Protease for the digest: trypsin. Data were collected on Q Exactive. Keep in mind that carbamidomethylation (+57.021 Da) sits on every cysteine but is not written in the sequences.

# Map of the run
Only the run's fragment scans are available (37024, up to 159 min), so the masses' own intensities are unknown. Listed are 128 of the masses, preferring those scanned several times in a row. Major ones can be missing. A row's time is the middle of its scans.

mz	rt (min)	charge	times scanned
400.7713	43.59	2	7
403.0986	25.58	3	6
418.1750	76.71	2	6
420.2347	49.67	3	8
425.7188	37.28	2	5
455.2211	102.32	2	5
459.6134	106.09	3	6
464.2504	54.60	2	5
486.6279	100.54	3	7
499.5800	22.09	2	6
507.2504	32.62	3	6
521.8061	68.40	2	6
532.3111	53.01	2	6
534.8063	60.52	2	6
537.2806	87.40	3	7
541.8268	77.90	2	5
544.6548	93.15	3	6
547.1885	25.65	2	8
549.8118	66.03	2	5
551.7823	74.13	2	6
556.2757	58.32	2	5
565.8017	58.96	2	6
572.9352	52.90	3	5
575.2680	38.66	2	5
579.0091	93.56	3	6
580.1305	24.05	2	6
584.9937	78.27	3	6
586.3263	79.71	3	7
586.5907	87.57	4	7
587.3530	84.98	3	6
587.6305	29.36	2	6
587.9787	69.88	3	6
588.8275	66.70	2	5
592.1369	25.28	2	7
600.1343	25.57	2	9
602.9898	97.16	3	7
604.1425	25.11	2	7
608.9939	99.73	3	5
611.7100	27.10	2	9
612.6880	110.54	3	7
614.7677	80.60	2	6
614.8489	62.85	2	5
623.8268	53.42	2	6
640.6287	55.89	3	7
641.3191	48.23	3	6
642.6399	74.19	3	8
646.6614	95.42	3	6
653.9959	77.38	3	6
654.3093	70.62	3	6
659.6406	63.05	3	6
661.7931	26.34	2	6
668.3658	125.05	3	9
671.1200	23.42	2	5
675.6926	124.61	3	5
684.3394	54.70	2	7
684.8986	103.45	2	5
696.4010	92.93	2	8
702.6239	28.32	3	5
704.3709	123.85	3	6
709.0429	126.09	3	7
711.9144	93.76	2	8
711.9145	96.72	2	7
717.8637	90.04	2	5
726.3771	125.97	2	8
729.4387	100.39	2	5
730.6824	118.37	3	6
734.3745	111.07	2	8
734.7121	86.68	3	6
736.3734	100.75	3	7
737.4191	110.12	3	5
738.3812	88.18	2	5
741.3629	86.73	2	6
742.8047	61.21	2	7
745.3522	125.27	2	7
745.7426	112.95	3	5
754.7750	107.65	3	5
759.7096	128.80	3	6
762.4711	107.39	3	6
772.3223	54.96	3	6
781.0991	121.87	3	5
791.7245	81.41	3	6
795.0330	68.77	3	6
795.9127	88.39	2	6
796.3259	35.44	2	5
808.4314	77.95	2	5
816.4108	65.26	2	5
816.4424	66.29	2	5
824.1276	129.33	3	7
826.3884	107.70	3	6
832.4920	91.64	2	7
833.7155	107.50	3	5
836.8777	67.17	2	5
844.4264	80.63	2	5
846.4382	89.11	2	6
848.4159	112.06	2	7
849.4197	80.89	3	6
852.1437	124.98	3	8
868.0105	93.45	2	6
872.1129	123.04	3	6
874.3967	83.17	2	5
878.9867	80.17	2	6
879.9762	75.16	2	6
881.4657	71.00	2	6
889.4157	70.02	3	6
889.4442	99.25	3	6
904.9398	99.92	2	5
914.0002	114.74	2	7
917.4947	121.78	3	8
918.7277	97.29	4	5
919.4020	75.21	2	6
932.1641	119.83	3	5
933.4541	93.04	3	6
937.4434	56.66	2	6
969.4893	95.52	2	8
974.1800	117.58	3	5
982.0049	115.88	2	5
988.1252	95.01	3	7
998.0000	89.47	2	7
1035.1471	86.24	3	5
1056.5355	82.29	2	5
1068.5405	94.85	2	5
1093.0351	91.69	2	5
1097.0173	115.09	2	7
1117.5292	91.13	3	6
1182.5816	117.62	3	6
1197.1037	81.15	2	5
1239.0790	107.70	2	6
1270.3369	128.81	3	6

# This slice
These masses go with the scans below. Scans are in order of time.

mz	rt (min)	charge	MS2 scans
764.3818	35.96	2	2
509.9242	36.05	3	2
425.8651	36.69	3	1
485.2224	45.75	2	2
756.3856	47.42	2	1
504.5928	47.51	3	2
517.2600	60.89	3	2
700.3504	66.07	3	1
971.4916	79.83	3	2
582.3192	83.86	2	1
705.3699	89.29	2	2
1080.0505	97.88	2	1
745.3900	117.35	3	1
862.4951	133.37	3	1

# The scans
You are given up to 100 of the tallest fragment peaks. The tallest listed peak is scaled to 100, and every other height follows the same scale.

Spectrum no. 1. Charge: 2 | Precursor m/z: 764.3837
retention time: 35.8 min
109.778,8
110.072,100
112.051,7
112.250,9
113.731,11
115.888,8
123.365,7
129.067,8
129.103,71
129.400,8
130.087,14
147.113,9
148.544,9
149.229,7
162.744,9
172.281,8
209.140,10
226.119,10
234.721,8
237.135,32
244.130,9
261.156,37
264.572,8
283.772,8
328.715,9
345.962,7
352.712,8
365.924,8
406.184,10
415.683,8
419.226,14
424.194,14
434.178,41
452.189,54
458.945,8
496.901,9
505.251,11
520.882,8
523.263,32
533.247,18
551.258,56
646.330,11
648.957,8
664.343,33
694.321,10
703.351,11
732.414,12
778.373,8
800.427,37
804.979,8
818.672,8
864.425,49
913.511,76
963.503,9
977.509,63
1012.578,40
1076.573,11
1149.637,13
Peak annotations:
110.072 → H immonium
913.511 → y9-CH4SO
129.103 → y1-H2O
977.509 → y9
551.258 → b5
452.189 → b4
864.425 → y8
434.178 → b4-H2O
1012.578 → y10-CH4SO
261.156 → y2
800.427 → y8-CH4SO
664.343 → b6
237.135 → internal HV
523.263 → a5
533.247 → b5-H2O
424.194 → a4
130.087 → y1-NH3
419.226 → y4
1149.637 → y11-CH4SO
1076.573 → y10
703.351 → b7-H2O
646.330 → b6-H2O
694.321 → y6
209.140 → internal HV-CO
244.130 → y2-NH3
147.113 → y1
Match: EGQHVIGLQM(+15.99)GTNK
Confidence in the match: 0.99

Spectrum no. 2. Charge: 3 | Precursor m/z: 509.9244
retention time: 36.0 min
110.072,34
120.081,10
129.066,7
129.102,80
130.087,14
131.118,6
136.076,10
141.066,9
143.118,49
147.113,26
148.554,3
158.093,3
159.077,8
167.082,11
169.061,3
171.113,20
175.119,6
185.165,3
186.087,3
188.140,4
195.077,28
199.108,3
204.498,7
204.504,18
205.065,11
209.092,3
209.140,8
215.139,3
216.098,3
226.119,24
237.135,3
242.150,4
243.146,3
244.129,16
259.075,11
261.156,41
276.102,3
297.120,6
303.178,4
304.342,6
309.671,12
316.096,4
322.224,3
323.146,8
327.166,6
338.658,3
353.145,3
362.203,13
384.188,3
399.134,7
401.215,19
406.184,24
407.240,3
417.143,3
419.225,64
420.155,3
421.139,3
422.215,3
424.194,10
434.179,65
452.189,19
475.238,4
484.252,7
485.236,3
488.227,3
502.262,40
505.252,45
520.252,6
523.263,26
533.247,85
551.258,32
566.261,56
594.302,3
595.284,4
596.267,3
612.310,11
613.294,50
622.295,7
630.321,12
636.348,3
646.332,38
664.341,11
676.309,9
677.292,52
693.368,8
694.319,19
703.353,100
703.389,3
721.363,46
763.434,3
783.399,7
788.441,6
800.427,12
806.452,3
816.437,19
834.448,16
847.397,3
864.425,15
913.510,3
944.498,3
The same neutral mass as scan 1, at another charge and at about the same time. Shared peaks include scan 1's b4, b5, b6, y1, y2, y4, y6 and y8.
Peak annotations:
703.353 → b7-H2O
533.247 → b5-H2O
129.102 → y1-H2O
434.179 → b4-H2O
419.225 → y4
566.261 → y5
677.292 → y6-NH3
143.118 → internal IG-CO
721.363 → b7
261.156 → y2
502.262 → y5-CH4SO
646.332 → b6-H2O
110.072 → H immonium
551.258 → b5
147.113 → y1
523.263 → a5
171.113 → internal IG
452.189 → b4
694.319 → y6
401.215 → y4-H2O
816.437 → b8-H2O
834.448 → b8
244.129 → y2-NH3
864.425 → y8
130.087 → y1-NH3
362.203 → y3
800.427 → y8-CH4SO
630.321 → y6-CH4SO
664.341 → b6
205.065 → internal M(+15.99)G
424.194 → a4
676.309 → y6-H2O
209.140 → internal HV-CO
159.077 → a2
693.368 → a7
323.146 → internal GQH
297.120 → b3-H2O
242.150 → internal LQ
186.087 → internal GQ
216.098 → internal TN
422.215 → internal GQHV
913.510 → y9-CH4SO
806.452 → a8
243.146 → y2-H2O
276.102 → internal QM(+15.99)
158.093 → internal GQ-CO
636.348 → a6
237.135 → internal HV
847.397 → y8-NH3
407.240 → internal HVIG
944.498 → b9-H2O
169.061 → b2-H2O
420.155 → internal M(+15.99)GTN
338.658 → y6-H2O^2+
Match: EGQHVIGLQM(+15.99)GTNK
Confidence in the match: 0.99

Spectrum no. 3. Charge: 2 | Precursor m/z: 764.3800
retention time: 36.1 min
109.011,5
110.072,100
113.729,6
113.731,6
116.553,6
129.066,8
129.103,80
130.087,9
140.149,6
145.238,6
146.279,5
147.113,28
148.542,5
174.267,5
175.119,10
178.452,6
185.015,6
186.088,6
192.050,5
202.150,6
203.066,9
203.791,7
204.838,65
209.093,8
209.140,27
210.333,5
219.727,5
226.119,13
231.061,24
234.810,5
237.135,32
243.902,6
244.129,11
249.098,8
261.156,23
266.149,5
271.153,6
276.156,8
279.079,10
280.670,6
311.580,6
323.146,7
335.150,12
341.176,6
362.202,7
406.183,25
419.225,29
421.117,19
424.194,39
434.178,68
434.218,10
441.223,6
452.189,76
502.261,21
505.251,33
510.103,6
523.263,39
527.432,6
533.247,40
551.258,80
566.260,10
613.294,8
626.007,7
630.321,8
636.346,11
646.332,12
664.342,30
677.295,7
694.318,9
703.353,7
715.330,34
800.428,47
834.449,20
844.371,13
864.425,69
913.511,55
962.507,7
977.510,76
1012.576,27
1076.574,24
Same neutral mass as scan 2, in a different charge state and at about the same time. Recurring here: scan 2's b8, y1, y2, y3, y4, y5, y6 and y8.
Peak annotations:
110.072 → H immonium
551.258 → b5
129.103 → y1-H2O
977.510 → y9
452.189 → b4
864.425 → y8
434.178 → b4-H2O
913.511 → y9-CH4SO
800.428 → y8-CH4SO
533.247 → b5-H2O
523.263 → a5
424.194 → a4
237.135 → internal HV
664.342 → b6
419.225 → y4
147.113 → y1
209.140 → internal HV-CO
1012.576 → y10-CH4SO
1076.574 → y10
261.156 → y2
502.261 → y5-CH4SO
834.449 → b8
646.332 → b6-H2O
244.129 → y2-NH3
636.346 → a6
566.260 → y5
130.087 → y1-NH3
694.318 → y6
630.321 → y6-CH4SO
962.507 → b9
677.295 → y6-NH3
703.353 → b7-H2O
362.202 → y3
323.146 → internal GQH
186.088 → internal GQ
Match: EGQHVIGLQM(+15.99)GTNK
Confidence in the match: 0.99

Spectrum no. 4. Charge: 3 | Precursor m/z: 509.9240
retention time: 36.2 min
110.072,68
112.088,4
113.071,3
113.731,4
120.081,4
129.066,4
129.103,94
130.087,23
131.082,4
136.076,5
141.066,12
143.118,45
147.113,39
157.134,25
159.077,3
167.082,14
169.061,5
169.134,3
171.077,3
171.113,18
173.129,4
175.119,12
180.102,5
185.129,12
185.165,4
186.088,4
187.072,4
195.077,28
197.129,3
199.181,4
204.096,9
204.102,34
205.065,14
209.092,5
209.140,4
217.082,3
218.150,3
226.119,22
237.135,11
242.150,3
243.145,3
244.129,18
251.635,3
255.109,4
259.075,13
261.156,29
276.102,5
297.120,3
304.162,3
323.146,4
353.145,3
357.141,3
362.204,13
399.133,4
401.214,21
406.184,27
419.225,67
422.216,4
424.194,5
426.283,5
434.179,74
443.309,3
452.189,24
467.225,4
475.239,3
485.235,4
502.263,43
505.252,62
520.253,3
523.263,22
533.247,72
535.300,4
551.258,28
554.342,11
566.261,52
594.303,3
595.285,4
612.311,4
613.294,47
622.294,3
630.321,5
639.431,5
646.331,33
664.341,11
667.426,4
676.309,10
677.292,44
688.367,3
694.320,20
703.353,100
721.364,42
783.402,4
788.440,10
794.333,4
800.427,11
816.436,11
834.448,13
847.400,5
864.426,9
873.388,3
The same precursor as scan 2 and at about the same time. The peaks in common include that scan's b8, y1, y2, y3, y4, y5, y6 and y8.
Peak annotations:
703.353 → b7-H2O
129.103 → y1-H2O
434.179 → b4-H2O
533.247 → b5-H2O
110.072 → H immonium
419.225 → y4
566.261 → y5
143.118 → internal IG-CO
677.292 → y6-NH3
502.263 → y5-CH4SO
721.364 → b7
147.113 → y1
646.331 → b6-H2O
261.156 → y2
551.258 → b5
452.189 → b4
130.087 → y1-NH3
523.263 → a5
401.214 → y4-H2O
694.320 → y6
244.129 → y2-NH3
171.113 → internal IG
205.065 → internal M(+15.99)G
834.448 → b8
362.204 → y3
664.341 → b6
800.427 → y8-CH4SO
816.436 → b8-H2O
237.135 → internal HV
676.309 → y6-H2O
864.426 → y8
424.194 → a4
847.400 → y8-NH3
169.061 → b2-H2O
630.321 → y6-CH4SO
276.102 → internal QM(+15.99)
422.216 → internal GQHV
209.140 → internal HV-CO
323.146 → internal GQH
186.088 → internal GQ
131.082 → y2^2+
187.072 → b2
159.077 → a2
297.120 → b3-H2O
243.145 → y2-H2O
242.150 → internal LQ
Match: EGQHVIGLQM(+15.99)GTNK
Confidence in the match: 0.99

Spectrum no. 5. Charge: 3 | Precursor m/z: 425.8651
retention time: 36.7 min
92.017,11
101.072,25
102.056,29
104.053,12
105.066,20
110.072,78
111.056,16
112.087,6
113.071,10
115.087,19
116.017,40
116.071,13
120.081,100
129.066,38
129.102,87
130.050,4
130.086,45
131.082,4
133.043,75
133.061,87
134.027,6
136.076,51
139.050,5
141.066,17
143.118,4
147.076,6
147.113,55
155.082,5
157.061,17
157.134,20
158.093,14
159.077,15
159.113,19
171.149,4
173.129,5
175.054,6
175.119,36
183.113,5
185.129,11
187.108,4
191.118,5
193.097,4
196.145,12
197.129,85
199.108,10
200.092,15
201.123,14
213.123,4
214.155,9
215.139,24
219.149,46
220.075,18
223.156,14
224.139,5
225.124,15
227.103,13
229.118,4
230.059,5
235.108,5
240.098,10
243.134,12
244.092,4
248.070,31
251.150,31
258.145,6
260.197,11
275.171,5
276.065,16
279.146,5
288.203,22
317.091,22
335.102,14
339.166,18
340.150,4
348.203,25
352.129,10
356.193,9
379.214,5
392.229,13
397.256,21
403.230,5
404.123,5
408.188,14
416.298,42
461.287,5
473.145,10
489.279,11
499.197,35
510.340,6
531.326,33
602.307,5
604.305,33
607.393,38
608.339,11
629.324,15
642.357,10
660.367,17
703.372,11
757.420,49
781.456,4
Peak annotations:
129.102 → y1-H2O
110.072 → H immonium
133.043 → a1
147.113 → y1
130.086 → y1-NH3
607.393 → y5
248.070 → b2
348.203 → internal PLH
317.091 → b3-H2O
397.256 → y3
220.075 → a2
335.102 → b3
260.197 → y2
510.340 → y4
461.287 → internal PLHL
230.059 → b2-H2O
781.456 → y7
Match: CSSCSSPLHLK
Confidence in the match: 0.99

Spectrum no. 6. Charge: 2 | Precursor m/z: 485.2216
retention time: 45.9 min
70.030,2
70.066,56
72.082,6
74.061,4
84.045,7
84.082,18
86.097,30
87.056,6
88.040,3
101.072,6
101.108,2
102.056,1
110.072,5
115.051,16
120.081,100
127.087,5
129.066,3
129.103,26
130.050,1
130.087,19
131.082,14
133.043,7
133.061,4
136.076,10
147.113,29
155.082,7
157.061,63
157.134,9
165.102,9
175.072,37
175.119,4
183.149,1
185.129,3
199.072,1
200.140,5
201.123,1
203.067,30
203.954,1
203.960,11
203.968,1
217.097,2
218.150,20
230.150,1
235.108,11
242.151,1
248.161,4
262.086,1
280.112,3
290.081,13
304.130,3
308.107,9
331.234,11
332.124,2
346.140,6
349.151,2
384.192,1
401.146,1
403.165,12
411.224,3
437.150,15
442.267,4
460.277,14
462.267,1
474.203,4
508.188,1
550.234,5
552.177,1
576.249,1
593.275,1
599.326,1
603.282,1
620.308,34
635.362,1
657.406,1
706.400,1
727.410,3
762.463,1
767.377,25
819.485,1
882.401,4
Peak annotations:
120.081 → F immonium
175.072 → a2
620.308 → y5
86.097 → L/I immonium
203.067 → b2
147.113 → y1
129.103 → y1-H2O
767.377 → y6
218.150 → y2
130.087 → y1-NH3
84.082 → K-NH3 immonium
437.150 → internal FCE
460.277 → y4
290.081 → internal CE
403.165 → internal CEL
331.234 → y3
308.107 → internal FC
157.134 → internal LA-CO
133.043 → C(cam) immonium
84.045 → E-H2O immonium
200.140 → y2-H2O
550.234 → internal FCEL
474.203 → internal CELA
882.401 → y7
442.267 → y4-H2O
185.129 → internal LA
88.040 → D immonium
280.112 → internal FC-CO
332.124 → b3-H2O
101.108 → K immonium
262.086 → internal CE-CO
552.177 → internal DFCE
384.192 → y6^2+
201.123 → y2-NH3
603.282 → y5-NH3
102.056 → E immonium
Match: SDFCELAK
Confidence in the match: 0.99

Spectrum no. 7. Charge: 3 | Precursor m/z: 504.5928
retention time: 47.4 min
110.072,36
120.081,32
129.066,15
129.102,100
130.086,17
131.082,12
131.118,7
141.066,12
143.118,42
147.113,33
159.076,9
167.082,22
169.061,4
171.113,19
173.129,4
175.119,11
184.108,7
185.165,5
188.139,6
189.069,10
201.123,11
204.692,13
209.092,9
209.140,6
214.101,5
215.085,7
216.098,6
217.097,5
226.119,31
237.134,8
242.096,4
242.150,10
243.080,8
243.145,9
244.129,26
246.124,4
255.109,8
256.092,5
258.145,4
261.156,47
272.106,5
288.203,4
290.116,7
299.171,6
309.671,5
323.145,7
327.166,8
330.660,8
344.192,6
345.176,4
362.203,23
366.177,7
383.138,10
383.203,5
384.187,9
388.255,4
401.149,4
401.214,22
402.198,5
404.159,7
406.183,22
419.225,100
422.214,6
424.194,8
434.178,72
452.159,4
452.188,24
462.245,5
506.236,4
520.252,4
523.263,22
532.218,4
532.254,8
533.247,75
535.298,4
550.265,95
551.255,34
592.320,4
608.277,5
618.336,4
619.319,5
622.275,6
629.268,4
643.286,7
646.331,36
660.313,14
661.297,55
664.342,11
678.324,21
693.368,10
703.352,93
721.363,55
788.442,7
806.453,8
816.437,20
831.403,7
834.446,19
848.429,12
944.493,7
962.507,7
Relative to scan 3, this peptide measures about 15.99 Da lighter. The peaks in common include that scan's b5, b6, b8, b9, y1, y2, y3 and y4. Moved by the same mass: that scan's y5 to 550.265, y6 to 678.324, y8 to 848.429.
Peak annotations:
419.225 → y4
129.102 → y1-H2O
550.265 → y5
703.352 → b7-H2O
533.247 → b5-H2O
434.178 → b4-H2O
661.297 → y6-NH3
721.363 → b7
261.156 → y2
143.118 → internal IG-CO
646.331 → b6-H2O
110.072 → H immonium
551.255 → b5
147.113 → y1
244.129 → y2-NH3
452.188 → b4
362.203 → y3
523.263 → a5
401.214 → y4-H2O
678.324 → y6
816.437 → b8-H2O
171.113 → internal IG
834.446 → b8
130.086 → y1-NH3
660.313 → y6-H2O
848.429 → y8
131.082 → y2^2+
664.342 → b6
693.368 → a7
189.069 → internal MG
242.150 → internal LQ
159.076 → a2
243.145 → y2-H2O
424.194 → a4
237.134 → internal HV
330.660 → y6-H2O^2+
806.453 → a8
532.254 → y5-H2O
323.145 → internal GQH
404.159 → internal MGTN
944.493 → b9-H2O
962.507 → b9
290.116 → internal MGT
831.403 → y8-NH3
344.192 → y3-H2O
209.140 → internal HV-CO
299.171 → internal GLQ
216.098 → internal TN
422.214 → internal GQHV
402.198 → y4-NH3
272.106 → internal MGT-H2O
345.176 → y3-NH3
169.061 → b2-H2O
Match: EGQHVIGLQMGTNK
Confidence in the match: 0.99

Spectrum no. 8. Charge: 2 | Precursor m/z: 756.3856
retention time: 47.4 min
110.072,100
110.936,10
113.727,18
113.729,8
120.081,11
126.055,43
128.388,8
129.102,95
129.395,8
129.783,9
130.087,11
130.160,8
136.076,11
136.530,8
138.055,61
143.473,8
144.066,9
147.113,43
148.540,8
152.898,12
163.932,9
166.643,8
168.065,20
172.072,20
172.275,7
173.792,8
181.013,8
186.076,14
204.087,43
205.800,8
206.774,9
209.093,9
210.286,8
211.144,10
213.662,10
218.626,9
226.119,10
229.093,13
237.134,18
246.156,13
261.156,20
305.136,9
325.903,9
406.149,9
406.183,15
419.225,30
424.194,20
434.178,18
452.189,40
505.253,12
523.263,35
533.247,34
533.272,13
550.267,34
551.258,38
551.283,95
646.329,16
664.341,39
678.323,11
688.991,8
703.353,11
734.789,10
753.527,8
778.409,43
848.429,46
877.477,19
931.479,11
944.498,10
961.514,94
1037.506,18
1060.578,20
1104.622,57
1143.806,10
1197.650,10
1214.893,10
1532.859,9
Same neutral mass as scan 7, at another charge and at about the same time. Recurring here: that scan's b5, b6, y1, y2, y4, y5, y6 and y8.
Peak annotations:
110.072 → H immonium
129.102 → y1-H2O
961.514 → y9
848.429 → y8
147.113 → y1
452.189 → b4
664.341 → b6
551.258 → b5
523.263 → a5
550.267 → y5
533.247 → b5-H2O
419.225 → y4
261.156 → y2
1060.578 → y10
424.194 → a4
434.178 → b4-H2O
646.329 → b6-H2O
678.323 → y6
130.087 → y1-NH3
703.353 → b7-H2O
1197.650 → y11
944.498 → b9-H2O
Match: EGQHVIGLQMGTNK
Confidence in the match: 0.99

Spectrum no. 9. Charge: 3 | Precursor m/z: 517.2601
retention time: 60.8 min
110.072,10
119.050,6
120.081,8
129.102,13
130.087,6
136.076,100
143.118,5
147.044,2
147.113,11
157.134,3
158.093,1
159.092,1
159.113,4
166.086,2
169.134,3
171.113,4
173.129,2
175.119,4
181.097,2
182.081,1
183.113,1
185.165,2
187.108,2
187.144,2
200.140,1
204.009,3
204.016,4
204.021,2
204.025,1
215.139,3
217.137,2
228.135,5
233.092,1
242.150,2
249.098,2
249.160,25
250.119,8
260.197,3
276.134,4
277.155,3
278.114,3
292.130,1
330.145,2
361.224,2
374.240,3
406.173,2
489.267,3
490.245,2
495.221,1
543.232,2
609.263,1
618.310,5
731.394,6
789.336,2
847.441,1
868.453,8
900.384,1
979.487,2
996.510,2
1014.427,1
Peak annotations:
136.076 → Y immonium
249.160 → a2
129.102 → y1-H2O
147.113 → y1
110.072 → H immonium
250.119 → internal NY-CO
868.453 → y7
130.087 → y1-NH3
731.394 → y6
228.135 → internal LN
618.310 → y5
489.267 → y4
260.197 → y2
278.114 → internal NY
374.240 → y3
277.155 → b2
979.487 → y8-NH3
490.245 → y8-NH3^2+
406.173 → internal NYQ
543.232 → internal NYQH
996.510 → y8
200.140 → internal LN-CO
292.130 → internal YQ
495.221 → internal HLED
Match: YLNYQHLEDNLK
Confidence in the match: 0.99

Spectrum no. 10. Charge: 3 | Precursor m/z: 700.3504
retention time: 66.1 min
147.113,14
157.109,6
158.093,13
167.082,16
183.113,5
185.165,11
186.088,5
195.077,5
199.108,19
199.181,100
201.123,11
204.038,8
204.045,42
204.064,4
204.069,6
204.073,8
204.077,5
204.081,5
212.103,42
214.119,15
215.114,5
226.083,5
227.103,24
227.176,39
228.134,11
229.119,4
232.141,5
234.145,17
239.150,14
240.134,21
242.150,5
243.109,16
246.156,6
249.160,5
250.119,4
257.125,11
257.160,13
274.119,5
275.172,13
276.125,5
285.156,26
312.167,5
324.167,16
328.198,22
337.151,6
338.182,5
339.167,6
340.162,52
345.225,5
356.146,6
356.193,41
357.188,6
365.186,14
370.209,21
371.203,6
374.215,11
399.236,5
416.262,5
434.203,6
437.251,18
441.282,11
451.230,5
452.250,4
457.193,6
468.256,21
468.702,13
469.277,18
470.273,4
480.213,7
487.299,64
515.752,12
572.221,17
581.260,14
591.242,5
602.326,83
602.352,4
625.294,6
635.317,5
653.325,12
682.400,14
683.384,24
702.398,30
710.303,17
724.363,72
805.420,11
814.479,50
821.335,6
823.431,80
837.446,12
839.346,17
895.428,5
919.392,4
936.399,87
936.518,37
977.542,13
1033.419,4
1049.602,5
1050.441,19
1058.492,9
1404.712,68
Peak annotations:
936.399 → y8
823.431 → b8
724.363 → b7
936.518 → b9
1050.441 → y9
437.251 → b4
572.221 → internal PEETD
839.346 → y7
234.145 → y2
710.303 → y6
324.167 → b3
147.113 → y1
365.186 → y3
581.260 → y5
468.702 → y8^2+
653.325 → b6
805.420 → b8-H2O
480.213 → y4
457.193 → internal PEET
821.335 → y7-H2O
356.146 → internal PEE
1049.602 → b10
338.182 → internal SHL
635.317 → b6-H2O
1033.419 → y9-NH3
Match: VSHLSEAVLLNPEETDMSK
Confidence in the match: 0.99

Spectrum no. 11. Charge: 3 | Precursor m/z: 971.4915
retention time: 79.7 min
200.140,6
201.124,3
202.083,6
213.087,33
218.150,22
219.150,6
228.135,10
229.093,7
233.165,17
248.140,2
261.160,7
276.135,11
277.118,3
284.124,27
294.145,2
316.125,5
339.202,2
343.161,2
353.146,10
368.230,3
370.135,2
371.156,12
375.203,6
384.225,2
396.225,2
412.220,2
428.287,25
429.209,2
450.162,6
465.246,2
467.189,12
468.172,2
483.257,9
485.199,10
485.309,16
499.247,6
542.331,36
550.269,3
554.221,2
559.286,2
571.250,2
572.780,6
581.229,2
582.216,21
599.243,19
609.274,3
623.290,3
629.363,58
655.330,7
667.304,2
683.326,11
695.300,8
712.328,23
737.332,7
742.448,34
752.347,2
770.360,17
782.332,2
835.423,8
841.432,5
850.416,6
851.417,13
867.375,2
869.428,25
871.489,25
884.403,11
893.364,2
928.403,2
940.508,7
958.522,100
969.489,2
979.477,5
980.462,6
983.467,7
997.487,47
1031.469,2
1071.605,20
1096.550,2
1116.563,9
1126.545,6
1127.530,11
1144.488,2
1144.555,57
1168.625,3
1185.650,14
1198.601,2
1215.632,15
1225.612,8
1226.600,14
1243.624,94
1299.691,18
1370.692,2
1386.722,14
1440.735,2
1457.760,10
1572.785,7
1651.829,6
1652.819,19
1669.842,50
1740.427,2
Peak annotations:
958.522 → y10
1243.624 → b11
629.363 → y7
1144.555 → b10
1669.842 → y17
997.487 → b9
542.331 → y6
742.448 → y8
213.087 → internal PD
284.124 → internal PDA
869.428 → b8
428.287 → y4
871.489 → y9
218.150 → y2
1071.605 → y11
1652.819 → y17-NH3
599.243 → internal PDASNN
1299.691 → y13
770.360 → b7
233.165 → a2
485.309 → y5
1215.632 → a11
1386.722 → y14
1226.600 → b11-NH3
1185.650 → y12
851.417 → b8-H2O
371.156 → internal PDAS
1127.530 → b10-NH3
276.135 → internal QF
683.326 → b6
1457.760 → y15
485.199 → internal PDASN
228.135 → internal LN
1116.563 → a10
835.423 → y17^2+
1225.612 → b11-H2O
261.160 → b2
229.093 → internal NN
1572.785 → y16
940.508 → y10-H2O
655.330 → a6
200.140 → y2-H2O
202.083 → internal SN
1651.829 → y17-H2O
572.780 → b10^2+
980.462 → b9-NH3
1126.545 → b10-H2O
375.203 → b3
499.247 → b9^2+
841.432 → a8
316.125 → internal SNN
979.477 → b9-H2O
201.124 → y2-NH3
1168.625 → y12-NH3
339.202 → internal GPLA
429.209 → internal SNNL
1440.735 → y15-NH3
752.347 → b7-H2O
248.140 → internal QF-CO
969.489 → a9
Match: FLNNGHSVQFVPDASNNLSELSGGPLAK
Confidence in the match: 0.99

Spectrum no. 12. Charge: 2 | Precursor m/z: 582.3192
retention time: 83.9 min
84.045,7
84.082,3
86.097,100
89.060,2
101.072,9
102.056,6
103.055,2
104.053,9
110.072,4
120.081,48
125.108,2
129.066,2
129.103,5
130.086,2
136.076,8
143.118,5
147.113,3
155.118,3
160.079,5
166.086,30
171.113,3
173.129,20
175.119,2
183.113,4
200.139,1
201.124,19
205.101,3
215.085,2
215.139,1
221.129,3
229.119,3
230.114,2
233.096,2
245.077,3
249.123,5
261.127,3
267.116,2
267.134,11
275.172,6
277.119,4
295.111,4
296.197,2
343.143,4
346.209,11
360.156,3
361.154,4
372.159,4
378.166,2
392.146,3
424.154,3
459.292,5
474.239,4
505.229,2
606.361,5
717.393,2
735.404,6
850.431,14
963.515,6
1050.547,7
Peak annotations:
86.097 → L/I immonium
120.081 → F immonium
173.129 → a2
201.124 → b2
850.431 → y8
346.209 → y4
101.072 → internal AG-CO
1050.547 → y10
84.045 → E-H2O immonium
735.404 → y7
275.172 → y3
102.056 → E immonium
963.515 → y9
459.292 → y5
606.361 → y6
129.103 → y1-H2O
249.123 → internal EF-CO
277.119 → internal EF
183.113 → b2-H2O
229.119 → internal LD
147.113 → y1
245.077 → internal DE
84.082 → K-NH3 immonium
392.146 → internal DEF
130.086 → y1-NH3
296.197 → b3-H2O
505.229 → internal LDEF
129.066 → internal AG
717.393 → y7-H2O
200.139 → y2-H2O
Match: LSLDEFIAGAK
Confidence in the match: 0.99

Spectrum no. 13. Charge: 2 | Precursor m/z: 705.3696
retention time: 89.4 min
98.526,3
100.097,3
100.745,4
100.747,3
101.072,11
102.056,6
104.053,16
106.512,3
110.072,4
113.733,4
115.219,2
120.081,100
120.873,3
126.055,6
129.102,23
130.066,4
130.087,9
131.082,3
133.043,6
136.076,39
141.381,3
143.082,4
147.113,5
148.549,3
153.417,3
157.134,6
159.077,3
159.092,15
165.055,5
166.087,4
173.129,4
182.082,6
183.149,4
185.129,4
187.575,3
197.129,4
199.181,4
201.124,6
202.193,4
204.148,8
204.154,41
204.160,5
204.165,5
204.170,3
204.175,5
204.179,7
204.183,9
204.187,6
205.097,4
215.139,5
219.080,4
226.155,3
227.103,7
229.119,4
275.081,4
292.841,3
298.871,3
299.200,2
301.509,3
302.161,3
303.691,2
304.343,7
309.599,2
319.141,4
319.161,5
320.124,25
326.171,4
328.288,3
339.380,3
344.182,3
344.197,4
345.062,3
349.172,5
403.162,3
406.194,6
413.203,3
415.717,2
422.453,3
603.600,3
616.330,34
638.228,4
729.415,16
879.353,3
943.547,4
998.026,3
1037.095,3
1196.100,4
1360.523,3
Peak annotations:
120.081 → F immonium
616.330 → y6
320.124 → b3
129.102 → y1-H2O
729.415 → y7
130.087 → y1-NH3
406.194 → y4
319.161 → y3
147.113 → y1
943.547 → y9
205.097 → b2
413.203 → internal PLSD
Match: FGDFTILPLSDGK
Confidence in the match: 0.99

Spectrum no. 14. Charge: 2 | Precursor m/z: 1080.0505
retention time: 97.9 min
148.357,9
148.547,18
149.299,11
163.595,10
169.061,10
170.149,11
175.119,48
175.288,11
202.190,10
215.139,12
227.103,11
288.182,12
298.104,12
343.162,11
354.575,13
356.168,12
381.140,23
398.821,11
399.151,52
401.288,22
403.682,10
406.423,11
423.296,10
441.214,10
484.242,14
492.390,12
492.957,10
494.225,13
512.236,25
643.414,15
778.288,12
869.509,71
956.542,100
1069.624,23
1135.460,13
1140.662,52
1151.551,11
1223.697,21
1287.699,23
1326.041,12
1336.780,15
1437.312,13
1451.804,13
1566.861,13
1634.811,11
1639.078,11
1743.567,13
Peak annotations:
956.542 → y8
869.509 → y7
399.151 → b4-H2O
1140.662 → y10
175.119 → y1
512.236 → b5-H2O
1069.624 → y9
1287.699 → y11
401.288 → y3
1223.697 → y11-CH4SO
1336.780 → y12-CH4SO
643.414 → y5
1451.804 → y13-CH4SO
215.139 → internal TI
298.104 → b3-H2O
227.103 → internal PE
343.162 → internal IND
169.061 → b2-H2O
Match: EGETINDLM(+15.99)ALSPEEILLR
Confidence in the match: 0.90

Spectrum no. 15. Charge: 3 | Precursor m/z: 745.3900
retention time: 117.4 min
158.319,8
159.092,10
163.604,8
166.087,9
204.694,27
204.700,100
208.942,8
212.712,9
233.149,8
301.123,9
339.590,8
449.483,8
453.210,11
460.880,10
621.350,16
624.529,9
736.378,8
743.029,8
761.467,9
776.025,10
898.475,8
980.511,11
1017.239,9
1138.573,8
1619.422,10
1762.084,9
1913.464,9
Peak annotations:
621.350 → y4
980.511 → y7
453.210 → b4
159.092 → W immonium
1138.573 → y9
736.378 → y5
Match: VTDHILFATPGTMLDWIFR at M+1
Confidence in the match: 0.90

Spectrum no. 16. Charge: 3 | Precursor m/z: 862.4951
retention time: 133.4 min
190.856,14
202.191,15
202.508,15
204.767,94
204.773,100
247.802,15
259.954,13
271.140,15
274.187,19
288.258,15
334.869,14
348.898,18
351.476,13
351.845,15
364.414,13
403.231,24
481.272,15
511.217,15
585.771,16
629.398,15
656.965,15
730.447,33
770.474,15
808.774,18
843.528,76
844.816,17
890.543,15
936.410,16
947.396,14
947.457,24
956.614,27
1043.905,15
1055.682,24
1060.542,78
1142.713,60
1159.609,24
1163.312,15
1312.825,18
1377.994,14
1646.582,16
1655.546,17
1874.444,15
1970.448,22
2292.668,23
Peak annotations:
1060.542 → b10
843.528 → y7
1142.713 → y10
730.447 → y6
956.614 → y8
403.231 → y3
947.457 → b9
1055.682 → y9
1159.609 → b11
274.187 → y2
1312.825 → y12
629.398 → y5
271.140 → internal VNG
Match: DAQLHPDVALVNGISVLLTLLEVR
Confidence in the match: 0.99

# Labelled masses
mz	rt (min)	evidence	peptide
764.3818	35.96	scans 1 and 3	EGQHVIGLQM(+15.99)GTNK
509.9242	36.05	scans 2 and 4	EGQHVIGLQM(+15.99)GTNK
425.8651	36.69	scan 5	CSSCSSPLHLK
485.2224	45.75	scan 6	SDFCELAK
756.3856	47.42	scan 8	EGQHVIGLQMGTNK
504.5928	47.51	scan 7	EGQHVIGLQMGTNK
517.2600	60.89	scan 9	YLNYQHLEDNLK
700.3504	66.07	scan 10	VSHLSEAVLLNPEETDMSK
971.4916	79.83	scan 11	FLNNGHSVQFVPDASNNLSELSGGPLAK
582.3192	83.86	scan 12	LSLDEFIAGAK
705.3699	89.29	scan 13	FGDFTILPLSDGK
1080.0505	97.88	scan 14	EGETINDLM(+15.99)ALSPEEILLR
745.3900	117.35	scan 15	VTDHILFATPGTMLDWIFR at M+1
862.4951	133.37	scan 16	DAQLHPDVALVNGISVLLTLLEVR